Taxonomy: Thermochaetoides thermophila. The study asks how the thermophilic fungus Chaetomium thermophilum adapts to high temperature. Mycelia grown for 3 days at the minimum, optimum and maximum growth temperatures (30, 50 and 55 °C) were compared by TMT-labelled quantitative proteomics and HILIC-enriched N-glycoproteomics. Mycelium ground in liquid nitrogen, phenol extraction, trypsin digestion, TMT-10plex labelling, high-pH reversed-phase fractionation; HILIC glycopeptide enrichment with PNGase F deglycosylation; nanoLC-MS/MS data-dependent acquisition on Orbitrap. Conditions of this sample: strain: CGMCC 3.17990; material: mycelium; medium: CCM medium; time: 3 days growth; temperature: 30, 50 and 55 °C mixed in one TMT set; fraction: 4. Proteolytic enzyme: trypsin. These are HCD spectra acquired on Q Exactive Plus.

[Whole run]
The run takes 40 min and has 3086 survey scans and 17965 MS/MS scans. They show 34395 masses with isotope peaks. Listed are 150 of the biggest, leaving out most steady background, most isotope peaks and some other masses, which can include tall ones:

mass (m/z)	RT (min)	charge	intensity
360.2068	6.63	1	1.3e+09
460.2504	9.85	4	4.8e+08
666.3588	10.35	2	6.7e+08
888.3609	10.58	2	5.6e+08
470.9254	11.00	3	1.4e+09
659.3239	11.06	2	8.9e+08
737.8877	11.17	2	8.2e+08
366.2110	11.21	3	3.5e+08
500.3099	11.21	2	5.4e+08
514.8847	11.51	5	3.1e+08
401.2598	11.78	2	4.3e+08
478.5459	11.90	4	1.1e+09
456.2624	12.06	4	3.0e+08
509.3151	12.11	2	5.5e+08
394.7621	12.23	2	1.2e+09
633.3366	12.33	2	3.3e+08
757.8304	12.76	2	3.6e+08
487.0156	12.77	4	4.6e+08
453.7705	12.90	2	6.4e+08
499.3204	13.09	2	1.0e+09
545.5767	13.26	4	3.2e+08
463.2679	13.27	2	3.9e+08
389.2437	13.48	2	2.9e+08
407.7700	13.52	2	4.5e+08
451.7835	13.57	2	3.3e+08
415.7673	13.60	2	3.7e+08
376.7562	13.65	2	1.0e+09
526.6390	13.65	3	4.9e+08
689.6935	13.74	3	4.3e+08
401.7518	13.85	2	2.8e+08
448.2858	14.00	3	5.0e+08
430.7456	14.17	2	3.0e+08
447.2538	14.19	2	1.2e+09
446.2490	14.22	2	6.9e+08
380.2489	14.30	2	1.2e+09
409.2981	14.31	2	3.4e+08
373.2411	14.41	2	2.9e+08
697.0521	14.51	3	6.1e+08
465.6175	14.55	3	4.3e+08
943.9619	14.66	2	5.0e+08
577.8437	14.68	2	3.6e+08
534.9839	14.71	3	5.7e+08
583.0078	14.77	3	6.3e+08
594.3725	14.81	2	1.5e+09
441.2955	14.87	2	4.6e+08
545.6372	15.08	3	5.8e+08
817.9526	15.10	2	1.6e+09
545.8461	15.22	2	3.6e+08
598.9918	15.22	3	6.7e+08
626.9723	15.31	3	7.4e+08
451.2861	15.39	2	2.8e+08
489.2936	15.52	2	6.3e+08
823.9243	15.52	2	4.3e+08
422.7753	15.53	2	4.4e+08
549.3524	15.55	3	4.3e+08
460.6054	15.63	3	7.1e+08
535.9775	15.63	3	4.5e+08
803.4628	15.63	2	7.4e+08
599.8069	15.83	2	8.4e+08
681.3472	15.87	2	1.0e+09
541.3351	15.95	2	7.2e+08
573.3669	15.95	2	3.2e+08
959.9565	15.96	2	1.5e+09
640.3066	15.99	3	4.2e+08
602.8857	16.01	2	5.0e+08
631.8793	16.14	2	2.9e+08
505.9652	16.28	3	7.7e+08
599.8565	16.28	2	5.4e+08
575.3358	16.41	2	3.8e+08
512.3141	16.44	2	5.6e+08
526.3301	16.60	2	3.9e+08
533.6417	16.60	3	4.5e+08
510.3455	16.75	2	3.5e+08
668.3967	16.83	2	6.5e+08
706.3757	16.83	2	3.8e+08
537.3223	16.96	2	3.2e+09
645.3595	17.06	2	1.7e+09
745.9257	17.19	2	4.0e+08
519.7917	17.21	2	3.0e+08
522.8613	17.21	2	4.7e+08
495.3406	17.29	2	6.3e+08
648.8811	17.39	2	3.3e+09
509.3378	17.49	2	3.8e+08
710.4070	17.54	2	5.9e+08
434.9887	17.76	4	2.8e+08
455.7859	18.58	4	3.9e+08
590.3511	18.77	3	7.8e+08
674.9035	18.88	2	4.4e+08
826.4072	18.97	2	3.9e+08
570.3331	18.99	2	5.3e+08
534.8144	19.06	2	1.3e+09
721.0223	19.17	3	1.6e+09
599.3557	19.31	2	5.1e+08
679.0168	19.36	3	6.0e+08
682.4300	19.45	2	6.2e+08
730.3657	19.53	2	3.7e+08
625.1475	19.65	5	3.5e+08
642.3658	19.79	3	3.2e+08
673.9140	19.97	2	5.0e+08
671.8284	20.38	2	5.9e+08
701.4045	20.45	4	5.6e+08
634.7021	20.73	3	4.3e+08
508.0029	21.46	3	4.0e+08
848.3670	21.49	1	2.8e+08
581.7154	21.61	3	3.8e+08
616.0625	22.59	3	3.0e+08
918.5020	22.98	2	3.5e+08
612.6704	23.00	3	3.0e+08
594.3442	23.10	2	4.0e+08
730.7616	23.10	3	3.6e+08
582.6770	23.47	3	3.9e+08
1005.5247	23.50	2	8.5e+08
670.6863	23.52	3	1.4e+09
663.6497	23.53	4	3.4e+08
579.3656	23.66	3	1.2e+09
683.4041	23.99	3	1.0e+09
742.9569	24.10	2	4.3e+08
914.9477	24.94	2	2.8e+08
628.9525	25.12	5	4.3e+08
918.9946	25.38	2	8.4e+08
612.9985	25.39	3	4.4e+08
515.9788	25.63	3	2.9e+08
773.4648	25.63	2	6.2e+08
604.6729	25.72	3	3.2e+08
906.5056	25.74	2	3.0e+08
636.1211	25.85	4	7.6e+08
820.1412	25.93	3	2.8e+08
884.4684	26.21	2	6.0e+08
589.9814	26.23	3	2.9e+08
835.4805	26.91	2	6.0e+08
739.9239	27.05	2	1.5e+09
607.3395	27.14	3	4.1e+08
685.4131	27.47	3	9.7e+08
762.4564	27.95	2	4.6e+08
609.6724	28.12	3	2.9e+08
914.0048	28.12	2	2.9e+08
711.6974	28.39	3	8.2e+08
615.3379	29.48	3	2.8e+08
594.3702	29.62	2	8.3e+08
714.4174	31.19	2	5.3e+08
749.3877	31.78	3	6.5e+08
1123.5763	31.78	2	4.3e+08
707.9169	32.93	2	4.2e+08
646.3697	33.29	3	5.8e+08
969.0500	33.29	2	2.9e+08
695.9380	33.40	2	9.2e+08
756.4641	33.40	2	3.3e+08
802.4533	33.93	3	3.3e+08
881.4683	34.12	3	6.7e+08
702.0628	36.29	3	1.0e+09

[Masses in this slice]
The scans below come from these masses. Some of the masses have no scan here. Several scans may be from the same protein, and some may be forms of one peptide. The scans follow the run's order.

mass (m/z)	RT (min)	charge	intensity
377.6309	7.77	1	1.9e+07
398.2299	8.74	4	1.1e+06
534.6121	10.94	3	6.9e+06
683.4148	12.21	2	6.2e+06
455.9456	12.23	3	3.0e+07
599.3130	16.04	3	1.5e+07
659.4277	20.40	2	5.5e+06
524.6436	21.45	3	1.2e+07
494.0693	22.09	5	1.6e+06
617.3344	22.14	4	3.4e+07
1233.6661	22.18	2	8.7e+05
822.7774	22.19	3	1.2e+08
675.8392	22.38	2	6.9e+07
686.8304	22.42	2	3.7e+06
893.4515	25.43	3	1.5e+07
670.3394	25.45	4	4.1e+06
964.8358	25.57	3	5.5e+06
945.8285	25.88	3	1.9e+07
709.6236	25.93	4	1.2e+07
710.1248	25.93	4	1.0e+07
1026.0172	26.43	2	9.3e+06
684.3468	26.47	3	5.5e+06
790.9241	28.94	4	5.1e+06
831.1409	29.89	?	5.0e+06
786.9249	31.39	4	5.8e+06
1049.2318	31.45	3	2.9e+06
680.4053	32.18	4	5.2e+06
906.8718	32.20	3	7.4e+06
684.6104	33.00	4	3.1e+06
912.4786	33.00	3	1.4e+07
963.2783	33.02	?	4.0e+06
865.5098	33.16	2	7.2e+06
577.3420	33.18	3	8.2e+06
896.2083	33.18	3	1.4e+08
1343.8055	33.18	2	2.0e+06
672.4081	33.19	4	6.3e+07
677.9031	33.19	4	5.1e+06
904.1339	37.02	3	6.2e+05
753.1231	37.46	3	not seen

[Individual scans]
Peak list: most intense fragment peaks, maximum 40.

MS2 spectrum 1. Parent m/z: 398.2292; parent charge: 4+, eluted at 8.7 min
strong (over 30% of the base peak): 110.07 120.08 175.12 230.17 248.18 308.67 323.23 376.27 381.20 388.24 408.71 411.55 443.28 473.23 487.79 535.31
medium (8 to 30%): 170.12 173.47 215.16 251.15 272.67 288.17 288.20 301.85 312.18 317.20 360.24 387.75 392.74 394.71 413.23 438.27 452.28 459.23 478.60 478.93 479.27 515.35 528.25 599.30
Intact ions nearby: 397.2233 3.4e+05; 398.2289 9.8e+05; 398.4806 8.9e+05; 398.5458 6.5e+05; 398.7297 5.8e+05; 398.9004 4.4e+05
Best hit: [TMT6plex]-RDDAEEIRK[TMT6plex] (0.99)
Assignments:
376.27,y1
323.23,y3(2+)
387.75,y4(2+)
452.28,y5(2+)
301.85,y5(3+)
487.79,y6(2+)
251.15,b2(2+)
308.67,b3(2+)
408.71,b5(2+)
473.23,b6(2+)
515.35,y2-NH3
599.30,b3-NH3
230.17,tag ion

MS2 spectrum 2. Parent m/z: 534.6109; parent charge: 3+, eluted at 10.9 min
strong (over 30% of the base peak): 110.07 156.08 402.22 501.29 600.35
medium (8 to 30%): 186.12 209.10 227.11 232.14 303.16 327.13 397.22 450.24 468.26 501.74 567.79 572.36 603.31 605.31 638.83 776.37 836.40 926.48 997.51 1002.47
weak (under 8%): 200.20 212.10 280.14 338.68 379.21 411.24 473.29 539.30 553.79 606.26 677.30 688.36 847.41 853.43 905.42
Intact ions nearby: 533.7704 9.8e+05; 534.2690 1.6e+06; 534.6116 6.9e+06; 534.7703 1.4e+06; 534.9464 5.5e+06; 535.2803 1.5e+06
Best hit: [TMT6plex]-GDVVPNDAHAAVAH (0.99)
Assignments:
156.08,y1
227.11,y2
397.22,y4
468.26,y5
605.31,y6
303.16,y6(2+)
338.68,y7(2+)
905.42,y9
1002.47,y10
501.74,y10(2+)
402.22,b2
501.29,b3
600.35,b4
926.48,b7
997.51,b8
567.79,b9(2+)
603.31,b10(2+)
638.83,b11(2+)
688.36,b12(2+)
209.10,y2-H2O
379.21,y4-H2O
473.29,a3
572.36,a4
212.10,PN internal
280.14,AHA internal
327.13,PND internal
606.26,PNDAHA internal
110.07,H immonium

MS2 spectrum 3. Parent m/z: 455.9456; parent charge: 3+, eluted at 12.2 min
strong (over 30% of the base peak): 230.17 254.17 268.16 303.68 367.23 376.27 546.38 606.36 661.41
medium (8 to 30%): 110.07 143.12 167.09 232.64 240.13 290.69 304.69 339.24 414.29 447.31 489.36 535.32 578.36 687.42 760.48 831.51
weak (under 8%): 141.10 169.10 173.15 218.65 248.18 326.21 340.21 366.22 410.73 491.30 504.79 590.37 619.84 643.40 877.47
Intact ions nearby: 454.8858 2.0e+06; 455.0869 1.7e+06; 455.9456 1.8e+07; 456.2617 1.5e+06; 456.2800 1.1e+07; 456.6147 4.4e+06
Best hit: [TMT6plex]-HPAAVDGLK[TMT6plex] (0.99)
Assignments:
376.27,y1
489.36,y2
546.38,y3
661.41,y4
760.48,y5
831.51,y6
367.23,b1
232.64,b2(2+)
535.32,b3
268.16,b3(2+)
606.36,b4
303.68,b4(2+)
410.73,b6(2+)
877.47,b7
643.40,y4-H2O
491.30,y8-H2O(2+)
339.24,a1
578.36,a4
141.10,PA-CO internal
169.10,PA internal
240.13,PAA internal
110.07,H immonium
230.17,tag ion

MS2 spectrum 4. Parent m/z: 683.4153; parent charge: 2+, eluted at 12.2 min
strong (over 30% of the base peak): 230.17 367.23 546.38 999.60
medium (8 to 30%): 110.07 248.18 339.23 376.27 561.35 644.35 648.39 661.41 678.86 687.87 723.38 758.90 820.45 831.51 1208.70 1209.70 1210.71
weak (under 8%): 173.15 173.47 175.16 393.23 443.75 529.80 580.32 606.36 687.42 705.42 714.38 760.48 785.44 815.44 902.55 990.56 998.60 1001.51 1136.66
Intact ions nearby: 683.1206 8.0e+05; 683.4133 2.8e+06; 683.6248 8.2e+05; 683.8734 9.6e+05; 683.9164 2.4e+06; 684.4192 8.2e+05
Same neutral mass as scan 3, at another charge and at about the same time. Shared peaks include that scan's b1, b4, y1, y3, y4, y5 and y6.
Best hit: [TMT6plex]-HPAAVDGLK[TMT6plex] (0.99)
Assignments:
376.27,y1
546.38,y3
661.41,y4
760.48,y5
831.51,y6
902.55,y7
999.60,y8
367.23,b1
606.36,b4
705.42,b5
820.45,b6
990.56,b8
339.23,a1
110.07,H immonium
230.17,tag ion

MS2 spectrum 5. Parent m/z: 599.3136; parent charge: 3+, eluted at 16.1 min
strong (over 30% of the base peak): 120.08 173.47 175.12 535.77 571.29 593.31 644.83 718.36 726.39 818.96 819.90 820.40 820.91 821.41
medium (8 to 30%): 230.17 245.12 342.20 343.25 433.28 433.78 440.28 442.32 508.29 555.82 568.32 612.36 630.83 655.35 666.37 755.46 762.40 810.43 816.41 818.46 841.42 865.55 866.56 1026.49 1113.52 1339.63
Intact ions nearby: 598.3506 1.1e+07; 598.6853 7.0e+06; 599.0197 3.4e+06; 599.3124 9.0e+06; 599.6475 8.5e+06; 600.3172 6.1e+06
Best hit: [TMT6plex]-ARPESGQDAFFVSR (0.99)
Assignments:
175.12,y1
508.29,y4
655.35,y5
726.39,y6
841.42,y7
1026.49,y9
1113.52,y10
1339.63,y12
342.20,b4(2+)
535.77,b8(2+)
571.29,b9(2+)
644.83,b10(2+)
718.36,b11(2+)
245.12,y2-NH3
440.28,b2-NH3
666.37,b4-NH3
810.43,b6-NH3
593.31,precursor-H2O(3+)
120.08,F immonium
230.17,tag ion

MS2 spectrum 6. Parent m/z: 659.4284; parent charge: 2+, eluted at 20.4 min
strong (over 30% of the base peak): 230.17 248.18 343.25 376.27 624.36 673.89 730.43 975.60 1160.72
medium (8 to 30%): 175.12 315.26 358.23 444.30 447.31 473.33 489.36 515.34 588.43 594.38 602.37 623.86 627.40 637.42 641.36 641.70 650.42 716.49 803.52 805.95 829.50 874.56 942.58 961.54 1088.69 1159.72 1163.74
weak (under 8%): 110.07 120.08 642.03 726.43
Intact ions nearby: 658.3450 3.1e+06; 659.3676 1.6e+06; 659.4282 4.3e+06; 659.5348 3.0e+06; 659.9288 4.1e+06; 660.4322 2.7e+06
Best hit: [TMT6plex]-ITASQVLK[TMT6plex] (0.99)
Assignments:
376.27,y1
489.36,y2
588.43,y3
716.49,y4
803.52,y5
874.56,y6
975.60,y7
343.25,b1
444.30,b2
515.34,b3
602.37,b4
730.43,b5
829.50,b6
942.58,b7
315.26,a1
650.42,precursor-H2O(2+)
230.17,tag ion

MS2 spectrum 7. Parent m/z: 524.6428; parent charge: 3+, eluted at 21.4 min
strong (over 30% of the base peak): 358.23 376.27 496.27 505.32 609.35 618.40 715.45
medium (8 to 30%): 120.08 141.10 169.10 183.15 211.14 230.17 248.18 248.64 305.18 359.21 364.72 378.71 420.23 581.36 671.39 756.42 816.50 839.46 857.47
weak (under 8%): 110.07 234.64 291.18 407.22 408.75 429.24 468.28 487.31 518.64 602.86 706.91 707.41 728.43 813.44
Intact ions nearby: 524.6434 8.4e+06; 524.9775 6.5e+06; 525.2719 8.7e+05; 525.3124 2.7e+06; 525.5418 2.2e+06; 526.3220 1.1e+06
Best hit: [TMT6plex]-EHLFTPLEK[TMT6plex] (0.99)
Assignments:
376.27,y1
505.32,y2
618.40,y3
715.45,y4
358.23,y4(2+)
816.50,y5
408.75,y5(2+)
359.21,b1
496.27,b2
248.64,b2(2+)
609.35,b3
305.18,b3(2+)
756.42,b4
378.71,b4(2+)
857.47,b5
429.24,b5(2+)
487.31,y2-H2O
839.46,b5-H2O
420.23,b5-H2O(2+)
468.28,a2
581.36,a3
728.43,a4
518.64,precursor-H2O(3+)
183.15,PL-CO internal
211.14,PL internal
110.07,H immonium
120.08,F immonium
230.17,tag ion

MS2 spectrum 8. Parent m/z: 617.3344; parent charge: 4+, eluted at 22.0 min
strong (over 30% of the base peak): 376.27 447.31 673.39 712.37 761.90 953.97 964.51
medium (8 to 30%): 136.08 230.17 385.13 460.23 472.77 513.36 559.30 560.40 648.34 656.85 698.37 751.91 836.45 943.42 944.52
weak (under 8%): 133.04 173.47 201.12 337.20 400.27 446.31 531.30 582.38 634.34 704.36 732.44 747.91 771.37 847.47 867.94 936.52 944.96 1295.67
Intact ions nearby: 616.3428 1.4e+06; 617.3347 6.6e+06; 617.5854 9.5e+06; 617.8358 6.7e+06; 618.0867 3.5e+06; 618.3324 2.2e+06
Best hit: [TMT6plex]-LGIC[Carbamidomethyl]YQPPHQVPN[Deamidated]GDLAK[TMT6plex] (0.99)
Assignments:
376.27,y1
447.31,y2
560.40,y3
732.44,y5
847.47,y6
944.52,y7
472.77,y7(2+)
751.91,y12(2+)
400.27,b2
513.36,b3
673.39,b4
836.45,b5
964.51,b6
1295.67,b9
648.34,b9(2+)
712.37,b10(2+)
761.90,b11(2+)
867.94,b13(2+)
953.97,b15(2+)
944.96,b15-H2O(2+)
936.52,a6
385.13,PN[Deamidated]GD internal
460.23,QPPH internal
559.30,PPHQV internal
133.04,C(cam) immonium
136.08,Y immonium
230.17,tag ion

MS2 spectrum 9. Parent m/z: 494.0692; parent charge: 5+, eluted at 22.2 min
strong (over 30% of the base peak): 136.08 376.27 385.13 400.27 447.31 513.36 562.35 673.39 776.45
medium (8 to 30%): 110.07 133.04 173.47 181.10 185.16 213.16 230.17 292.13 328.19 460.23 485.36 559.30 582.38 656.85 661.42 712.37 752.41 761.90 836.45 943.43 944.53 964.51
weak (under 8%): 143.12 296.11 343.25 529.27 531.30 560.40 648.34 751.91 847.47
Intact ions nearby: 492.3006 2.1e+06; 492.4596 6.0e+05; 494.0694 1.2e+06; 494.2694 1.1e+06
Same neutral mass as scan 8, in a different charge state and at about the same time. Recurring here: scan 8's b10(2+), b11(2+), y1, y2, y3, y6, y7 and y12(2+).
Best hit: [TMT6plex]-LGIC[Carbamidomethyl]YQPPHQVPN[Deamidated]GDLAK[TMT6plex] (0.90)
Assignments:
376.27,y1
447.31,y2
560.40,y3
847.47,y6
944.53,y7
751.91,y12(2+)
343.25,b1
400.27,b2
513.36,b3
673.39,b4
836.45,b5
964.51,b6
648.34,b9(2+)
712.37,b10(2+)
761.90,b11(2+)
485.36,a3
292.13,YQ internal
385.13,PN[Deamidated]GD internal
460.23,QPPH internal
559.30,PPHQV internal
110.07,H immonium
133.04,C(cam) immonium
136.08,Y immonium
230.17,tag ion
752.41,y12(2+)+i

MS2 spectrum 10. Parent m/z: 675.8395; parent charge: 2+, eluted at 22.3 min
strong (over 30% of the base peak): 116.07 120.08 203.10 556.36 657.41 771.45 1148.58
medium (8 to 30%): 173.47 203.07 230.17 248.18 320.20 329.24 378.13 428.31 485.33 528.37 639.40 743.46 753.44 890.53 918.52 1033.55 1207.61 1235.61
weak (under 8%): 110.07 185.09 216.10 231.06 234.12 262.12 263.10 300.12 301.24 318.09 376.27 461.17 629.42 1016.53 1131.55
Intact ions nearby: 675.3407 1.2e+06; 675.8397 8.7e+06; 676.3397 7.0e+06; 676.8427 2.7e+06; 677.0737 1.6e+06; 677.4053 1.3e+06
Best hit: [TMT6plex]-VVGATNFDDSP (0.99)
Assignments:
116.07,y1
203.10,y2
329.24,b1
428.31,b2
485.33,b3
556.36,b4
657.41,b5
771.45,b6
918.52,b7
1033.55,b8
1148.58,b9
1235.61,b10
185.09,y2-H2O
300.12,y3-H2O
639.40,b5-H2O
753.44,b6-H2O
1016.53,b8-NH3
1131.55,b9-NH3
301.24,a1
528.37,a4
629.42,a5
743.46,a6
890.53,a7
1207.61,a10
203.07,DS internal
216.10,TN internal
231.06,DD internal
234.12,NF-CO internal
262.12,NF internal
263.10,FD internal
318.09,DDS internal
378.13,FDD internal
120.08,F immonium
230.17,tag ion

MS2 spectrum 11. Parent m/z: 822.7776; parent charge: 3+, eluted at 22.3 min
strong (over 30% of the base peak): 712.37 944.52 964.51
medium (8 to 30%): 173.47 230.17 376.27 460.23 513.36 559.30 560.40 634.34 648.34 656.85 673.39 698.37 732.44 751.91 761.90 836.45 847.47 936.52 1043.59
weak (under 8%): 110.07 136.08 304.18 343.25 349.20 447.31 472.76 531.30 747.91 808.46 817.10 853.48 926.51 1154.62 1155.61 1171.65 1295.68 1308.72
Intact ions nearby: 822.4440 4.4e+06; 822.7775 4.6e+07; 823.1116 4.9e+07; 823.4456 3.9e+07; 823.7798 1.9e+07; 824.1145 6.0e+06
The same neutral mass as scan 9, in a different charge state and at about the same time. Recurring here: that scan's b10(2+), b11(2+), y1, y2, y3, y6, y7 and y12(2+).
Best hit: [TMT6plex]-LGIC[Carbamidomethyl]YQPPHQVPN[Deamidated]GDLAK[TMT6plex] (0.99)
Assignments:
376.27,y1
447.31,y2
560.40,y3
732.44,y5
847.47,y6
944.52,y7
472.76,y7(2+)
1043.59,y8
1171.65,y9
1308.72,y10
751.91,y12(2+)
343.25,b1
513.36,b3
673.39,b4
836.45,b5
964.51,b6
1295.68,b9
648.34,b9(2+)
712.37,b10(2+)
761.90,b11(2+)
926.51,y7-H2O
1154.62,y9-NH3
808.46,a5
936.52,a6
817.10,precursor-NH3(3+)
460.23,QPPH internal
559.30,PPHQV internal
110.07,H immonium
136.08,Y immonium
230.17,tag ion

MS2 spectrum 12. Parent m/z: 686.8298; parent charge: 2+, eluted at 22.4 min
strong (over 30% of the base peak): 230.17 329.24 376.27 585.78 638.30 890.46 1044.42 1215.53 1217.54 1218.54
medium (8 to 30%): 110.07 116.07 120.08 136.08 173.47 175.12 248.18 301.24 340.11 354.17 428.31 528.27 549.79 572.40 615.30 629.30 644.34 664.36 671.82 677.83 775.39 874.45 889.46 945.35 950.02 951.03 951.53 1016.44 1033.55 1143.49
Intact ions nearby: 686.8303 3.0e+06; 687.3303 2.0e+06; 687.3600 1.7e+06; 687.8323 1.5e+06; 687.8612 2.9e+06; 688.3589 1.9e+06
Best hit: [TMT6plex]-VVGATNFDDSP with a sodium ion in place of a proton (+21.982 Da) (unlocalised) (0.40); something else (0.60)
Assignments:
116.07,y1
340.11,y3
945.35,y9
1044.42,y10
329.24,b1
428.31,b2
1033.55,b8
301.24,a1
677.83,precursor-H2O(2+)
120.08,F immonium
230.17,tag ion

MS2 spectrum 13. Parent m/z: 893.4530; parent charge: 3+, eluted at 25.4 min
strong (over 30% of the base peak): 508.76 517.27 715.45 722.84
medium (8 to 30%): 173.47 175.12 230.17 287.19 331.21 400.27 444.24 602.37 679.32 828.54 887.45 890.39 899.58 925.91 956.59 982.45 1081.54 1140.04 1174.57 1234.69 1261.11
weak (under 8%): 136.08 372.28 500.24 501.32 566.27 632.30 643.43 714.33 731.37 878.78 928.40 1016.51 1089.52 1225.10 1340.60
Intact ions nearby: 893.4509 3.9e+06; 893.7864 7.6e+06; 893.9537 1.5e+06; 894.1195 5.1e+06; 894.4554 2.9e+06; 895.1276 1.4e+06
Best hit: [TMT6plex]-GITTIIAGYDSPEDERVDGEVGR (0.99)
Assignments:
175.12,y1
331.21,y3
517.27,y5
632.30,y6
731.37,y7
444.24,y8(2+)
1016.51,y9
508.76,y9(2+)
566.27,y10(2+)
679.32,y12(2+)
722.84,y13(2+)
890.39,y16(2+)
925.91,y17(2+)
982.45,y18(2+)
1089.52,y20(2+)
1140.04,y21(2+)
287.19,b1
400.27,b2
501.32,b3
602.37,b4
715.45,b5
828.54,b6
899.58,b7
956.59,b8
1234.69,b10
1081.54,b18(2+)
1174.57,b20(2+)
500.24,y5-NH3
1340.60,y12-NH3
372.28,a2
887.45,precursor-H2O(3+)
136.08,Y immonium
230.17,tag ion

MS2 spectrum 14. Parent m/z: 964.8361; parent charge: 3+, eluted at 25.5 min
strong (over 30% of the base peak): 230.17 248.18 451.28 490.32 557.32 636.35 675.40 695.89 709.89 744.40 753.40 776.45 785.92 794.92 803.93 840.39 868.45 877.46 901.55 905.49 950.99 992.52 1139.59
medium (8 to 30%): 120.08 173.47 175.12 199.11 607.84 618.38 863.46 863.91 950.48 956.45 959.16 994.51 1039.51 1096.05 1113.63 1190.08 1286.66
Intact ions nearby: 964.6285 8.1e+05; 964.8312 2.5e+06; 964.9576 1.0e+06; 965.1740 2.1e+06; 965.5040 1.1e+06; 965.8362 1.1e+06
Best hit: unidentified

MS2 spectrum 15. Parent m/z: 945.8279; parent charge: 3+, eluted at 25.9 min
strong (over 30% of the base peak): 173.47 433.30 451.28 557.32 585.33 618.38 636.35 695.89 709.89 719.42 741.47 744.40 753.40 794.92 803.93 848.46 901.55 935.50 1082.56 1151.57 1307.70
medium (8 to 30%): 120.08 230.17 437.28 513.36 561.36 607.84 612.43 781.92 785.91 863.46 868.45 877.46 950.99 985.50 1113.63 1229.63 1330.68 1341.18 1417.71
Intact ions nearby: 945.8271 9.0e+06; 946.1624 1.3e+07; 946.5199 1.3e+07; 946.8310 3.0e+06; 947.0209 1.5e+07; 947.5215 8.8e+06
Best hit: [TMT6plex]-K[TMT6plex]NAEPDTGFSTFFSETGQGK[TMT6plex] (0.99)
Assignments:
433.30,y2
561.36,y3
618.38,y4
719.42,y5
848.46,y6
935.50,y7
1082.56,y8
1229.63,y9
1330.68,y10
1417.71,y11
901.55,b4
451.28,b4(2+)
1113.63,b6
557.32,b6(2+)
607.84,b7(2+)
636.35,b8(2+)
709.89,b9(2+)
753.40,b10(2+)
803.93,b11(2+)
877.46,b12(2+)
950.99,b13(2+)
744.40,b10-H2O(2+)
794.92,b11-H2O(2+)
868.45,b12-H2O(2+)
985.50,b14-H2O(2+)
120.08,F immonium
230.17,tag ion

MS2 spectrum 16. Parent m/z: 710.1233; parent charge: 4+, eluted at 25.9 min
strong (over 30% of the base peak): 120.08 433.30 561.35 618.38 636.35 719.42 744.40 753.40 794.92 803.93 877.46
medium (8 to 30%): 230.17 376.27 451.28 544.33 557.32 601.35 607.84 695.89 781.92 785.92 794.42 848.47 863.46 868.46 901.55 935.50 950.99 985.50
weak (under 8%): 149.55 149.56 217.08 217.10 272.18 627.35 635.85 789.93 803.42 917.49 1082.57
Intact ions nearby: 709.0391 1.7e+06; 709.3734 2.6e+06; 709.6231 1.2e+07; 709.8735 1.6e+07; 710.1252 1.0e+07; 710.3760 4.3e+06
Best hit: [TMT6plex]-K[TMT6plex]NAEPDTGFSTFFSETGQGK[TMT6plex] as its M+2 isotope (0.99)
Assignments:
376.27,y1
433.30,y2
561.35,y3
618.38,y4
719.42,y5
848.47,y6
935.50,y7
1082.57,y8
901.55,b4
451.28,b4(2+)
557.32,b6(2+)
607.84,b7(2+)
636.35,b8(2+)
753.40,b10(2+)
803.93,b11(2+)
877.46,b12(2+)
950.99,b13(2+)
544.33,y3-NH3
601.35,y4-NH3
917.49,y7-H2O
627.35,b8-H2O(2+)
744.40,b10-H2O(2+)
794.92,b11-H2O(2+)
868.46,b12-H2O(2+)
985.50,b14-H2O(2+)
217.08,DT internal
120.08,F immonium
230.17,tag ion

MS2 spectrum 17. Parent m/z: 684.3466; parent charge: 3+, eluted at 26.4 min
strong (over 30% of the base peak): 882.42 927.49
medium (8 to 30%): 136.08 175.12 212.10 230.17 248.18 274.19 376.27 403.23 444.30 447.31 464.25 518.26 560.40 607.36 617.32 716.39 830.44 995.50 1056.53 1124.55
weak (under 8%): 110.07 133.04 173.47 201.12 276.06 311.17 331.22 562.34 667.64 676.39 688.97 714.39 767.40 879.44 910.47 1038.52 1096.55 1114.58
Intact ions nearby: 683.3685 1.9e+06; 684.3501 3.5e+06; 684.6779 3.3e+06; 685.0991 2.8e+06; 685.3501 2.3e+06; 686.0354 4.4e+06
Best hit: [TMT6plex]-TIYC[Carbamidomethyl]DLEPNVVDEVR (0.99)
Assignments:
175.12,y1
274.19,y2
403.23,y3
518.26,y4
617.32,y5
716.39,y6
830.44,y7
927.49,y8
464.25,y8(2+)
1056.53,y9
331.22,b1
444.30,b2
607.36,b3
767.40,b4
882.42,b5
995.50,b6
1124.55,b7
910.47,y8-NH3
1038.52,y9-H2O
1096.55,a7
212.10,PN internal
276.06,C[Carbamidomethyl]D internal
311.17,PNV internal
133.04,C(cam) immonium
136.08,Y immonium
230.17,tag ion

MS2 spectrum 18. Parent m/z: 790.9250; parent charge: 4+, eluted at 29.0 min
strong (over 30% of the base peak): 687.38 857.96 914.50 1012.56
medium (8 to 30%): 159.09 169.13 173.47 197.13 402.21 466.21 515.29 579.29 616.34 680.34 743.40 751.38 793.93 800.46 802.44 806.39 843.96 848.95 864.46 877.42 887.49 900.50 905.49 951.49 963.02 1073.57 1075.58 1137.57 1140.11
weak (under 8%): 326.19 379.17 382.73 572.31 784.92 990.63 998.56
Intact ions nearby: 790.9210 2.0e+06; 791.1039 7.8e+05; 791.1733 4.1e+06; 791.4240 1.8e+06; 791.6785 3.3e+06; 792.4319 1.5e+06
Best hit: [TMT6plex]-NVHAIIIGEHGDTQLPVWSLATISGM[Oxidation]R (0.99)
Assignments:
379.17,y3
466.21,y4
579.29,y5
680.34,y6
751.38,y7
864.46,y8
951.49,y9
1137.57,y10
326.19,b4(2+)
382.73,b5(2+)
990.63,b7
743.40,b12(2+)
793.93,b13(2+)
857.96,b14(2+)
572.31,b14(3+)
914.50,b15(2+)
963.02,b16(2+)
1012.56,b17(2+)
402.21,y4-CH4SO
515.29,y5-CH4SO
616.34,y6-CH4SO
687.38,y7-CH4SO
800.46,y8-CH4SO
887.49,y9-CH4SO
1073.57,y10-CH4SO
784.92,b13-H2O(2+)
848.95,b14-H2O(2+)
905.49,b15-H2O(2+)
1140.11,b19-H2O(2+)
169.13,PV-CO internal
197.13,PV internal
159.09,W immonium

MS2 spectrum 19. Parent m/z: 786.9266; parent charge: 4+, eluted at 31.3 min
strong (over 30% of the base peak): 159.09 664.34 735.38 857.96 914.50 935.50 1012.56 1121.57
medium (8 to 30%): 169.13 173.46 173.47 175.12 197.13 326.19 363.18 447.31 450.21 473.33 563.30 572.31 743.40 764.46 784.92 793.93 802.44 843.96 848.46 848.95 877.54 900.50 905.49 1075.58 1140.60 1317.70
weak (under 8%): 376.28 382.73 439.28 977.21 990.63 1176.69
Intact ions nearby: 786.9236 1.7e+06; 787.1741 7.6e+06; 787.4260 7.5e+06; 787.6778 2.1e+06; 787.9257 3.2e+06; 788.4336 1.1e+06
Compared with scan 18, this peptide measures about 15.99 Da lighter. The peaks in common include scan 18's b5(2+), b7, b12(2+), b13(2+), b14(2+), b14(3+), b15(2+) and b17(2+). Moved by the same mass: scan 18's y3 to 363.18, y4 to 450.21, y5 to 563.30, y6 to 664.34, y7 to 735.38.
Best hit: [TMT6plex]-NVHAIIIGEHGDTQLPVWSLATISGMR (0.99)
Assignments:
175.12,y1
363.18,y3
450.21,y4
563.30,y5
664.34,y6
735.38,y7
848.46,y8
935.50,y9
1121.57,y10
1317.70,y12
326.19,b4(2+)
764.46,b5
382.73,b5(2+)
877.54,b6
439.28,b6(2+)
990.63,b7
1176.69,b9
743.40,b12(2+)
793.93,b13(2+)
857.96,b14(2+)
572.31,b14(3+)
914.50,b15(2+)
1012.56,b17(2+)
784.92,b13-H2O(2+)
848.95,b14-H2O(2+)
905.49,b15-H2O(2+)
1140.60,b19-NH3(2+)
169.13,PV-CO internal
197.13,PV internal
159.09,W immonium

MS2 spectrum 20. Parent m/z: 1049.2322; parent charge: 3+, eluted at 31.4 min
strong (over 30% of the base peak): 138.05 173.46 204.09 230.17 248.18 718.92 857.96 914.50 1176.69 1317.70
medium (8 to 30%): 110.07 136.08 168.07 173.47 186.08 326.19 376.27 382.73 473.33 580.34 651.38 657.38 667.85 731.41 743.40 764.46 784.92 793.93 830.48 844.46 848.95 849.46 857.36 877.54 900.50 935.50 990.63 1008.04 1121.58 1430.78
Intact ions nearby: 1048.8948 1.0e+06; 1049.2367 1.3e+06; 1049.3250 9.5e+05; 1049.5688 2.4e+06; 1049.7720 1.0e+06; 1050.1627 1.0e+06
Best hit: [TMT6plex]-NVHAIIIGEHGDTQLPVWSLATISGMR as its M+1 isotope (0.99)
Assignments:
935.50,y9
1121.58,y10
1317.70,y12
1430.78,y13
580.34,b3
651.38,b4
326.19,b4(2+)
764.46,b5
382.73,b5(2+)
877.54,b6
990.63,b7
1176.69,b9
657.38,b10(2+)
743.40,b12(2+)
793.93,b13(2+)
857.96,b14(2+)
914.50,b15(2+)
784.92,b13-H2O(2+)
848.95,b14-H2O(2+)
110.07,H immonium
230.17,tag ion
849.46,b14-H2O(2+)+i

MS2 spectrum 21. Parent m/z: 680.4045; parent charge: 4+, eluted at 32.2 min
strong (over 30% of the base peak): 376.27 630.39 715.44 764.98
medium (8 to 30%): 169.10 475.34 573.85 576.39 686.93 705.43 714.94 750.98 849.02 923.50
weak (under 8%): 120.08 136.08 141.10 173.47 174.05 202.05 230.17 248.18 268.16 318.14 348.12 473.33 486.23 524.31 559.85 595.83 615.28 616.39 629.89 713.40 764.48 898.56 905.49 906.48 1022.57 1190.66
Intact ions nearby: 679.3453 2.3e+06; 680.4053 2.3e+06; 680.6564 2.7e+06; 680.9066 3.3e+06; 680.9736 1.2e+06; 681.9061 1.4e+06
Best hit: [TMT6plex]-EFK[TMT6plex]PSVLIGVPAVW[Dioxidation]ETVK[TMT6plex] (0.90)
Assignments:
376.27,y1
475.34,y2
576.39,y3
705.43,y4
923.50,y5
1022.57,y6
1190.66,y8
595.83,y8(2+)
524.31,b5(2+)
573.85,b6(2+)
630.39,b7(2+)
686.93,b8(2+)
715.44,b9(2+)
764.98,b10(2+)
849.02,b12(2+)
898.56,b13(2+)
905.49,y5-H2O
906.48,y5-NH3
141.10,PA-CO internal
169.10,PA internal
268.16,VPA internal
318.14,VW[Dioxidation] internal
348.12,W[Dioxidation]E internal
486.23,PAVW[Dioxidation] internal
615.28,PAVW[Dioxidation]E internal
120.08,F immonium
230.17,tag ion

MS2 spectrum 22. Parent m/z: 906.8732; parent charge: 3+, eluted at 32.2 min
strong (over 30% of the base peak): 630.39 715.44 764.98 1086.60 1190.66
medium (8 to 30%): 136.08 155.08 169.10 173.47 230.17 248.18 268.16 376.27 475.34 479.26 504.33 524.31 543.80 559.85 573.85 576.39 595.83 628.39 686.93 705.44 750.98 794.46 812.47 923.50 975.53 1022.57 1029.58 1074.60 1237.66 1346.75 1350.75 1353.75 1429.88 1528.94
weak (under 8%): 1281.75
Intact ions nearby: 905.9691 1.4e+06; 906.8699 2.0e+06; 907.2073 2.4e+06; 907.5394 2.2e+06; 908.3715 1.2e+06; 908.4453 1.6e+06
The same neutral mass as scan 21, at another charge and at about the same time. Recurring here: that scan's y1, y2, y3, y4, y5, y6, y8 and y8(2+).
Best hit: [TMT6plex]-EFK[TMT6plex]PSVLIGVPAVW[Dioxidation]ETVK[TMT6plex] (0.90)
Assignments:
376.27,y1
475.34,y2
576.39,y3
705.44,y4
923.50,y5
1022.57,y6
1190.66,y8
595.83,y8(2+)
1346.75,y10
524.31,b5(2+)
573.85,b6(2+)
630.39,b7(2+)
686.93,b8(2+)
1429.88,b9
715.44,b9(2+)
1528.94,b10
764.98,b10(2+)
169.10,PA internal
268.16,VPA internal
230.17,tag ion

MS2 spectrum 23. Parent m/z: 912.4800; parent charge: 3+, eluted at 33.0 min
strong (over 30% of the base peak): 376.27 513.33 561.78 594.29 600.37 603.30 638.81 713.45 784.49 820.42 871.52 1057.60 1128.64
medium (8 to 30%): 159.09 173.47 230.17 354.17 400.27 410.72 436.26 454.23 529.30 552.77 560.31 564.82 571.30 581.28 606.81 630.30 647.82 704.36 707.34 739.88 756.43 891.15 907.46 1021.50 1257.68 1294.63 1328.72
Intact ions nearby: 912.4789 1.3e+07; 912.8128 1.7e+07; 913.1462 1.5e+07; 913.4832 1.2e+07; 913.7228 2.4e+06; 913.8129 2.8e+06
Best hit: [TMT6plex]-AVC[Carbamidomethyl]M[Oxidation]LSNTTAIAEAWSALSHK[TMT6plex] (0.99)
Assignments:
376.27,y1
513.33,y2
600.37,y3
713.45,y4
784.49,y5
871.52,y6
436.26,y6(2+)
1057.60,y7
529.30,y7(2+)
1128.64,y8
564.82,y8(2+)
1257.68,y9
1328.72,y10
400.27,b2
560.31,b3
707.34,b4
820.42,b5
907.46,b6
1021.50,b7
1294.63,b10
756.43,b5-CH4SO
891.15,precursor-CH4SO(3+)
159.09,W immonium
230.17,tag ion

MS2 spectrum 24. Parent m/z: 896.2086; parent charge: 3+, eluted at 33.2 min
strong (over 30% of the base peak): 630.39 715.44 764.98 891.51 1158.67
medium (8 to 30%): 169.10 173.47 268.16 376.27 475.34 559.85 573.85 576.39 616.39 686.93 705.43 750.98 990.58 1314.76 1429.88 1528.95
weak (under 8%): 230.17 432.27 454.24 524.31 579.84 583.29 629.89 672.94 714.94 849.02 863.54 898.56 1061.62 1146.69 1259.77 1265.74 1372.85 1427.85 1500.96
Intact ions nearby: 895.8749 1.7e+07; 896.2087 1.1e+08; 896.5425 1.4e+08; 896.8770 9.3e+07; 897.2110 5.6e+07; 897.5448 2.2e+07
Relative to scan 21, the neutral mass is about 31.98 Da lighter. The peaks in common include that scan's b9(2+), b10(2+), b12(2+), b13(2+), y1, y2, y3 and y4. Moved by the same mass, divided by the ion's charge: scan 21's y5 to 891.51, y6 to 990.58, y8 to 1158.67, y8(2+) to 579.84.
Best hit: [TMT6plex]-EFK[TMT6plex]PSVLIGVPAVWETVK[TMT6plex] (0.99)
Assignments:
376.27,y1
475.34,y2
576.39,y3
705.43,y4
891.51,y5
990.58,y6
1061.62,y7
1158.67,y8
579.84,y8(2+)
1314.76,y10
1427.85,y11
863.54,b3
432.27,b3(2+)
524.31,b5(2+)
1146.69,b6
573.85,b6(2+)
1259.77,b7
630.39,b7(2+)
1372.85,b8
686.93,b8(2+)
1429.88,b9
715.44,b9(2+)
1528.95,b10
764.98,b10(2+)
849.02,b12(2+)
898.56,b13(2+)
1500.96,a10
169.10,PA internal
268.16,VPA internal
454.24,PAVW internal
583.29,PAVWE internal
230.17,tag ion

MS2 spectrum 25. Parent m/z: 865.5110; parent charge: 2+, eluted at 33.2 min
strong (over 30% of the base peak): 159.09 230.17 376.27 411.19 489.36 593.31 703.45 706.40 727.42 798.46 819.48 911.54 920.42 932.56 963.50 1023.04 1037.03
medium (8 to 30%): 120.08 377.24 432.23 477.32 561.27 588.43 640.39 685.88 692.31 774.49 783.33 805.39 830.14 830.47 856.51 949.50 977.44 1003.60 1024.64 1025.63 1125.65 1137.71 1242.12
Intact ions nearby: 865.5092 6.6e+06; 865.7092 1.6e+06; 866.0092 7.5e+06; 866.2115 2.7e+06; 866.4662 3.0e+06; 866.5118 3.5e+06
Best hit: [TMT6plex]-FSELLLASYTK[TMT6plex] (0.99)
Assignments:
376.27,y1
477.32,y2
640.39,y3
727.42,y4
798.46,y5
911.54,y6
1137.71,y8
377.24,b1
593.31,b3
706.40,b4
819.48,b5
932.56,b6
1003.60,b7
856.51,precursor-H2O(2+)
120.08,F immonium
230.17,tag ion

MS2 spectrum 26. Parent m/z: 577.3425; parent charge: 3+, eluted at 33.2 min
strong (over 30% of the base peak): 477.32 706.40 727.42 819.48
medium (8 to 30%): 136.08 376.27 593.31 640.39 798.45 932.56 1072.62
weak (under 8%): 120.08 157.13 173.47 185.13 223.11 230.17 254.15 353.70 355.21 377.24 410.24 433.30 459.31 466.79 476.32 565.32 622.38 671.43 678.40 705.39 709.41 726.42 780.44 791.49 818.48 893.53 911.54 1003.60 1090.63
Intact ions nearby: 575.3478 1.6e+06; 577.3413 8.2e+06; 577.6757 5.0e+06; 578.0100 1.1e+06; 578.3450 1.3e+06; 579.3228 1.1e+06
Same neutral mass as scan 25, in a different charge state and at about the same time. Recurring here: scan 25's b6, b7, y1, y2, y3, y4, y5 and y6.
Best hit: [TMT6plex]-FSELLLASYTK[TMT6plex] (0.99)
Assignments:
376.27,y1
477.32,y2
640.39,y3
727.42,y4
798.45,y5
911.54,y6
377.24,b1
593.31,b3
706.40,b4
819.48,b5
932.56,b6
1003.60,b7
1090.63,b8
459.31,y2-H2O
622.38,y3-H2O
709.41,y4-H2O
355.21,y4-H2O(2+)
780.44,y5-H2O
893.53,y6-H2O
1072.62,b8-H2O
565.32,a3
678.40,a4
791.49,a5
157.13,LA-CO internal
185.13,LA internal
120.08,F immonium
136.08,Y immonium
230.17,tag ion

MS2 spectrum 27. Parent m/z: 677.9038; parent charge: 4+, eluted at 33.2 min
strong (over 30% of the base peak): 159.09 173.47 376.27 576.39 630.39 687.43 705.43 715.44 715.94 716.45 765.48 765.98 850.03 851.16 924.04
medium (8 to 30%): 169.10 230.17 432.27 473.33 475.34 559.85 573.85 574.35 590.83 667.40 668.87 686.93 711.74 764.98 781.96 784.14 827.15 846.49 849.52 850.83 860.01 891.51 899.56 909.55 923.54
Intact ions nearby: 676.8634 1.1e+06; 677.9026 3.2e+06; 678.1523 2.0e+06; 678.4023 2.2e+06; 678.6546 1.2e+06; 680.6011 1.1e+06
Best hit: not identified

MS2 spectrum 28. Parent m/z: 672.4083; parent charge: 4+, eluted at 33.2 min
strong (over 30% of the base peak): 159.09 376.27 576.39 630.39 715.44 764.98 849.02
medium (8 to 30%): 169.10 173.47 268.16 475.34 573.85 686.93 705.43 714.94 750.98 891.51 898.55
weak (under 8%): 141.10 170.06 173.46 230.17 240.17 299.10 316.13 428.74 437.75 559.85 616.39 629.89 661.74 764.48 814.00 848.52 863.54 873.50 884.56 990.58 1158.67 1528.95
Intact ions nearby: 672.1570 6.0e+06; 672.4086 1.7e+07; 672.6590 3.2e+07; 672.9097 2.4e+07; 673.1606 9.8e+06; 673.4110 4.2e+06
Same neutral mass as scan 24, at another charge and at about the same time. Recurring here: that scan's b13(2+), y1, y2, y3, y4, y5, y6 and y8.
Best hit: [TMT6plex]-EFK[TMT6plex]PSVLIGVPAVWETVK[TMT6plex] (0.99)
Assignments:
376.27,y1
475.34,y2
576.39,y3
705.43,y4
891.51,y5
990.58,y6
1158.67,y8
863.54,b3
573.85,b6(2+)
630.39,b7(2+)
686.93,b8(2+)
715.44,b9(2+)
1528.95,b10
764.98,b10(2+)
849.02,b12(2+)
898.55,b13(2+)
873.50,y5-H2O
141.10,PA-CO internal
169.10,PA internal
268.16,VPA internal
316.13,WE internal
159.09,W immonium
230.17,tag ion

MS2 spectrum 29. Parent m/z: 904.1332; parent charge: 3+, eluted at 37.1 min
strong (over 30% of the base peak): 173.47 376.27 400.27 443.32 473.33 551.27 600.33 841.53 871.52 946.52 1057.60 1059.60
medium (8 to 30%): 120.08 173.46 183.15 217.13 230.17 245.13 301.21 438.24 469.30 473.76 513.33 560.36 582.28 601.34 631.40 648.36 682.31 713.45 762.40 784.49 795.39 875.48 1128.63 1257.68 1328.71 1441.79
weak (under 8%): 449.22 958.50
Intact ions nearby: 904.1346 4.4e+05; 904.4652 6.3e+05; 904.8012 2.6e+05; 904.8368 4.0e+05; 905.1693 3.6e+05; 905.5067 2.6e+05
Relative to scan 23, this peptide measures about 25.04 Da lighter. Shared peaks include that scan's y2, y4, y5, y6, y7, y8, y9 and y10. Moved by the same mass: scan 23's b4 to 682.31, b5 to 795.39.
Best hit: [TMT6plex]-AVC[Trioxidation]MLSNTTAIAEAWSALSHK[TMT6plex] (0.90)
Assignments:
376.27,y1
513.33,y2
713.45,y4
784.49,y5
871.52,y6
1057.60,y7
1128.63,y8
1257.68,y9
1328.71,y10
1441.79,y11
958.50,y16(2+)
301.21,b1
400.27,b2
551.27,b3
682.31,b4
795.39,b5
230.17,tag ion

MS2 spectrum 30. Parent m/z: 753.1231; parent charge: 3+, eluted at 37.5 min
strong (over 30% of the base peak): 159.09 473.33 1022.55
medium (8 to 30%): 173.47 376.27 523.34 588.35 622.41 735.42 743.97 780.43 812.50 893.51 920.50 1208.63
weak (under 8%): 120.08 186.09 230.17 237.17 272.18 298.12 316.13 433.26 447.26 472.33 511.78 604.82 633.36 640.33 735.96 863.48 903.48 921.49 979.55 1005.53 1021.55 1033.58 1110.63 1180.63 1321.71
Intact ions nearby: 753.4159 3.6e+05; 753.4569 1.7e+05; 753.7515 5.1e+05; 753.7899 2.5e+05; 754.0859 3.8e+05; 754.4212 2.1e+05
Best hit: [TMT6plex]-LLAN[Deamidated]GLPGSGLLDAIVFK[TMT6plex] (0.65); something else (0.35)
Assignments:
376.27,y1
523.34,y2
622.41,y3
812.50,b6
1110.63,b10
120.08,F immonium
230.17,tag ion

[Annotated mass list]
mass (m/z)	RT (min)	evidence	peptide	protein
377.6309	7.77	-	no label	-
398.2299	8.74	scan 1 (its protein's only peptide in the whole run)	[TMT6plex]-RDDAEEIRK[TMT6plex]	GTPase rac-like protein (G0S1B9) (rests on one peptide)
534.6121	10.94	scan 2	[TMT6plex]-GDVVPNDAHAAVAH	Tubulin alpha chain (G0S1Y1)
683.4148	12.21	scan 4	[TMT6plex]-HPAAVDGLK[TMT6plex]	AMP-dependent synthetase/ligase domain-containing protein (G0S3P9)
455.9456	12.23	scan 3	[TMT6plex]-HPAAVDGLK[TMT6plex]	AMP-dependent synthetase/ligase domain-containing protein (G0S3P9)
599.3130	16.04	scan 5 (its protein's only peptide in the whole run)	[TMT6plex]-ARPESGQDAFFVSR	Protein phosphatase (G0SF61) (rests on one peptide)
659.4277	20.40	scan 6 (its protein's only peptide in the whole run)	[TMT6plex]-ITASQVLK[TMT6plex]	non-specific serine/threonine protein kinase (G0S4Q9) (rests on one peptide)
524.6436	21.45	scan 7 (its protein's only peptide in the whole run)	[TMT6plex]-EHLFTPLEK[TMT6plex]	Putative UPF0658 golgi apparatus membrane protein (G0SHW5) (rests on one peptide)
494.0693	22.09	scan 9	[TMT6plex]-LGIC[Carbamidomethyl]YQPPHQVPN[Deamidated]GDLAK[TMT6plex]	Tubulin alpha chain (G0S1Y1)
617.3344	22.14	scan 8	[TMT6plex]-LGIC[Carbamidomethyl]YQPPHQVPN[Deamidated]GDLAK[TMT6plex]	Tubulin alpha chain (G0S1Y1)
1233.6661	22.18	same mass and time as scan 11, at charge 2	[TMT6plex]-LGIC[Carbamidomethyl]YQPPHQVPN[Deamidated]GDLAK[TMT6plex]	Tubulin alpha chain (G0S1Y1)
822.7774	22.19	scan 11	[TMT6plex]-LGIC[Carbamidomethyl]YQPPHQVPN[Deamidated]GDLAK[TMT6plex]	Tubulin alpha chain (G0S1Y1)
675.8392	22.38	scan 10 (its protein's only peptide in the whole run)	[TMT6plex]-VVGATNFDDSP	Putative heme binding protein (G0SDK1) (rests on one peptide)
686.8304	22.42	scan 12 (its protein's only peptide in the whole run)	[TMT6plex]-VVGATNFDDSP + a sodium ion in place of a proton (+21.982 Da) (site open) (only a guess)	Putative heme binding protein (G0SDK1), if the peptide is right (rests on one peptide)
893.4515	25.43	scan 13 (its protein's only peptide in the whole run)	[TMT6plex]-GITTIIAGYDSPEDERVDGEVGR	Proteasome subunit alpha type (G0SD84) (rests on one peptide)
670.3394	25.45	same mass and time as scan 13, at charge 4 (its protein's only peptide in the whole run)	[TMT6plex]-GITTIIAGYDSPEDERVDGEVGR	Proteasome subunit alpha type (G0SD84) (rests on one peptide)
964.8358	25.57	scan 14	no label	-
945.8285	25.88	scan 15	[TMT6plex]-K[TMT6plex]NAEPDTGFSTFFSETGQGK[TMT6plex]	Tubulin alpha chain (G0S1Y1)
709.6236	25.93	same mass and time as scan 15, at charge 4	[TMT6plex]-K[TMT6plex]NAEPDTGFSTFFSETGQGK[TMT6plex]	Tubulin alpha chain (G0S1Y1)
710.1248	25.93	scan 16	[TMT6plex]-K[TMT6plex]NAEPDTGFSTFFSETGQGK[TMT6plex] as its M+2 isotope	Tubulin alpha chain (G0S1Y1)
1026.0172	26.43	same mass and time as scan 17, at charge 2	[TMT6plex]-TIYC[Carbamidomethyl]DLEPNVVDEVR	Tubulin alpha chain (G0S1Y1)
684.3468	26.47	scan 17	[TMT6plex]-TIYC[Carbamidomethyl]DLEPNVVDEVR	Tubulin alpha chain (G0S1Y1)
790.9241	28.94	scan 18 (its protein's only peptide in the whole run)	[TMT6plex]-NVHAIIIGEHGDTQLPVWSLATISGM[Oxidation]R	L-lactate dehydrogenase (G0SC13) (rests on one peptide)
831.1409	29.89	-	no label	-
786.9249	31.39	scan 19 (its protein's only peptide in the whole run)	[TMT6plex]-NVHAIIIGEHGDTQLPVWSLATISGMR	L-lactate dehydrogenase (G0SC13) (rests on one peptide)
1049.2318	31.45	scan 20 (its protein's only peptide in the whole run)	[TMT6plex]-NVHAIIIGEHGDTQLPVWSLATISGMR as its M+1 isotope	L-lactate dehydrogenase (G0SC13) (rests on one peptide)
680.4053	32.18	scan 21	[TMT6plex]-EFK[TMT6plex]PSVLIGVPAVW[Dioxidation]ETVK[TMT6plex]	AMP-dependent synthetase/ligase domain-containing protein (G0S3P9)
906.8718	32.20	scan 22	[TMT6plex]-EFK[TMT6plex]PSVLIGVPAVW[Dioxidation]ETVK[TMT6plex]	AMP-dependent synthetase/ligase domain-containing protein (G0S3P9)
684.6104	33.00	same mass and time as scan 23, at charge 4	[TMT6plex]-AVC[Carbamidomethyl]M[Oxidation]LSNTTAIAEAWSALSHK[TMT6plex]	Tubulin alpha chain (G0S1Y1)
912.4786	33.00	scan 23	[TMT6plex]-AVC[Carbamidomethyl]M[Oxidation]LSNTTAIAEAWSALSHK[TMT6plex]	Tubulin alpha chain (G0S1Y1)
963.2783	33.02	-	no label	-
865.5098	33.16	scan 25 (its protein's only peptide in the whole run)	[TMT6plex]-FSELLLASYTK[TMT6plex]	Putative dynein intermediate chain protein (G0SCF1) (rests on one peptide)
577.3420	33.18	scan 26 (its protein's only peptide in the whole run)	[TMT6plex]-FSELLLASYTK[TMT6plex]	Putative dynein intermediate chain protein (G0SCF1) (rests on one peptide)
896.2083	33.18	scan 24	[TMT6plex]-EFK[TMT6plex]PSVLIGVPAVWETVK[TMT6plex]	AMP-dependent synthetase/ligase domain-containing protein (G0S3P9)
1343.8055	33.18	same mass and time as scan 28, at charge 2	[TMT6plex]-EFK[TMT6plex]PSVLIGVPAVWETVK[TMT6plex]	AMP-dependent synthetase/ligase domain-containing protein (G0S3P9)
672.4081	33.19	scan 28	[TMT6plex]-EFK[TMT6plex]PSVLIGVPAVWETVK[TMT6plex]	AMP-dependent synthetase/ligase domain-containing protein (G0S3P9)
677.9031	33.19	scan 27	no label	-
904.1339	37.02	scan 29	[TMT6plex]-AVC[Trioxidation]MLSNTTAIAEAWSALSHK[TMT6plex]	Tubulin alpha chain (G0S1Y1)
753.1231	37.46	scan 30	[TMT6plex]-LLAN[Deamidated]GLPGSGLLDAIVFK[TMT6plex] (uncertain)	AMP-dependent synthetase/ligase domain-containing protein (G0S3P9), if the peptide is right

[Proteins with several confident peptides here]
- Scans 2, 8, 9, 11, 15, 16, 17, 23 and 29: 5 peptides of Tubulin alpha chain (CTHT_0015250, G0S1Y1, Chaetomium thermophilum). These scans cover residues 41-60, 65-79, 321-334, 353-370 and 374-394 of its 449 residues.
- Scans 3, 4, 21, 22, 24 and 28: 2 peptides of AMP-dependent synthetase/ligase domain-containing protein (CTHT_0030170, G0S3P9, Chaetomium thermophilum). These scans cover residues 37-45 and 352-369 of its 694 residues. Scan 30 may belong here too.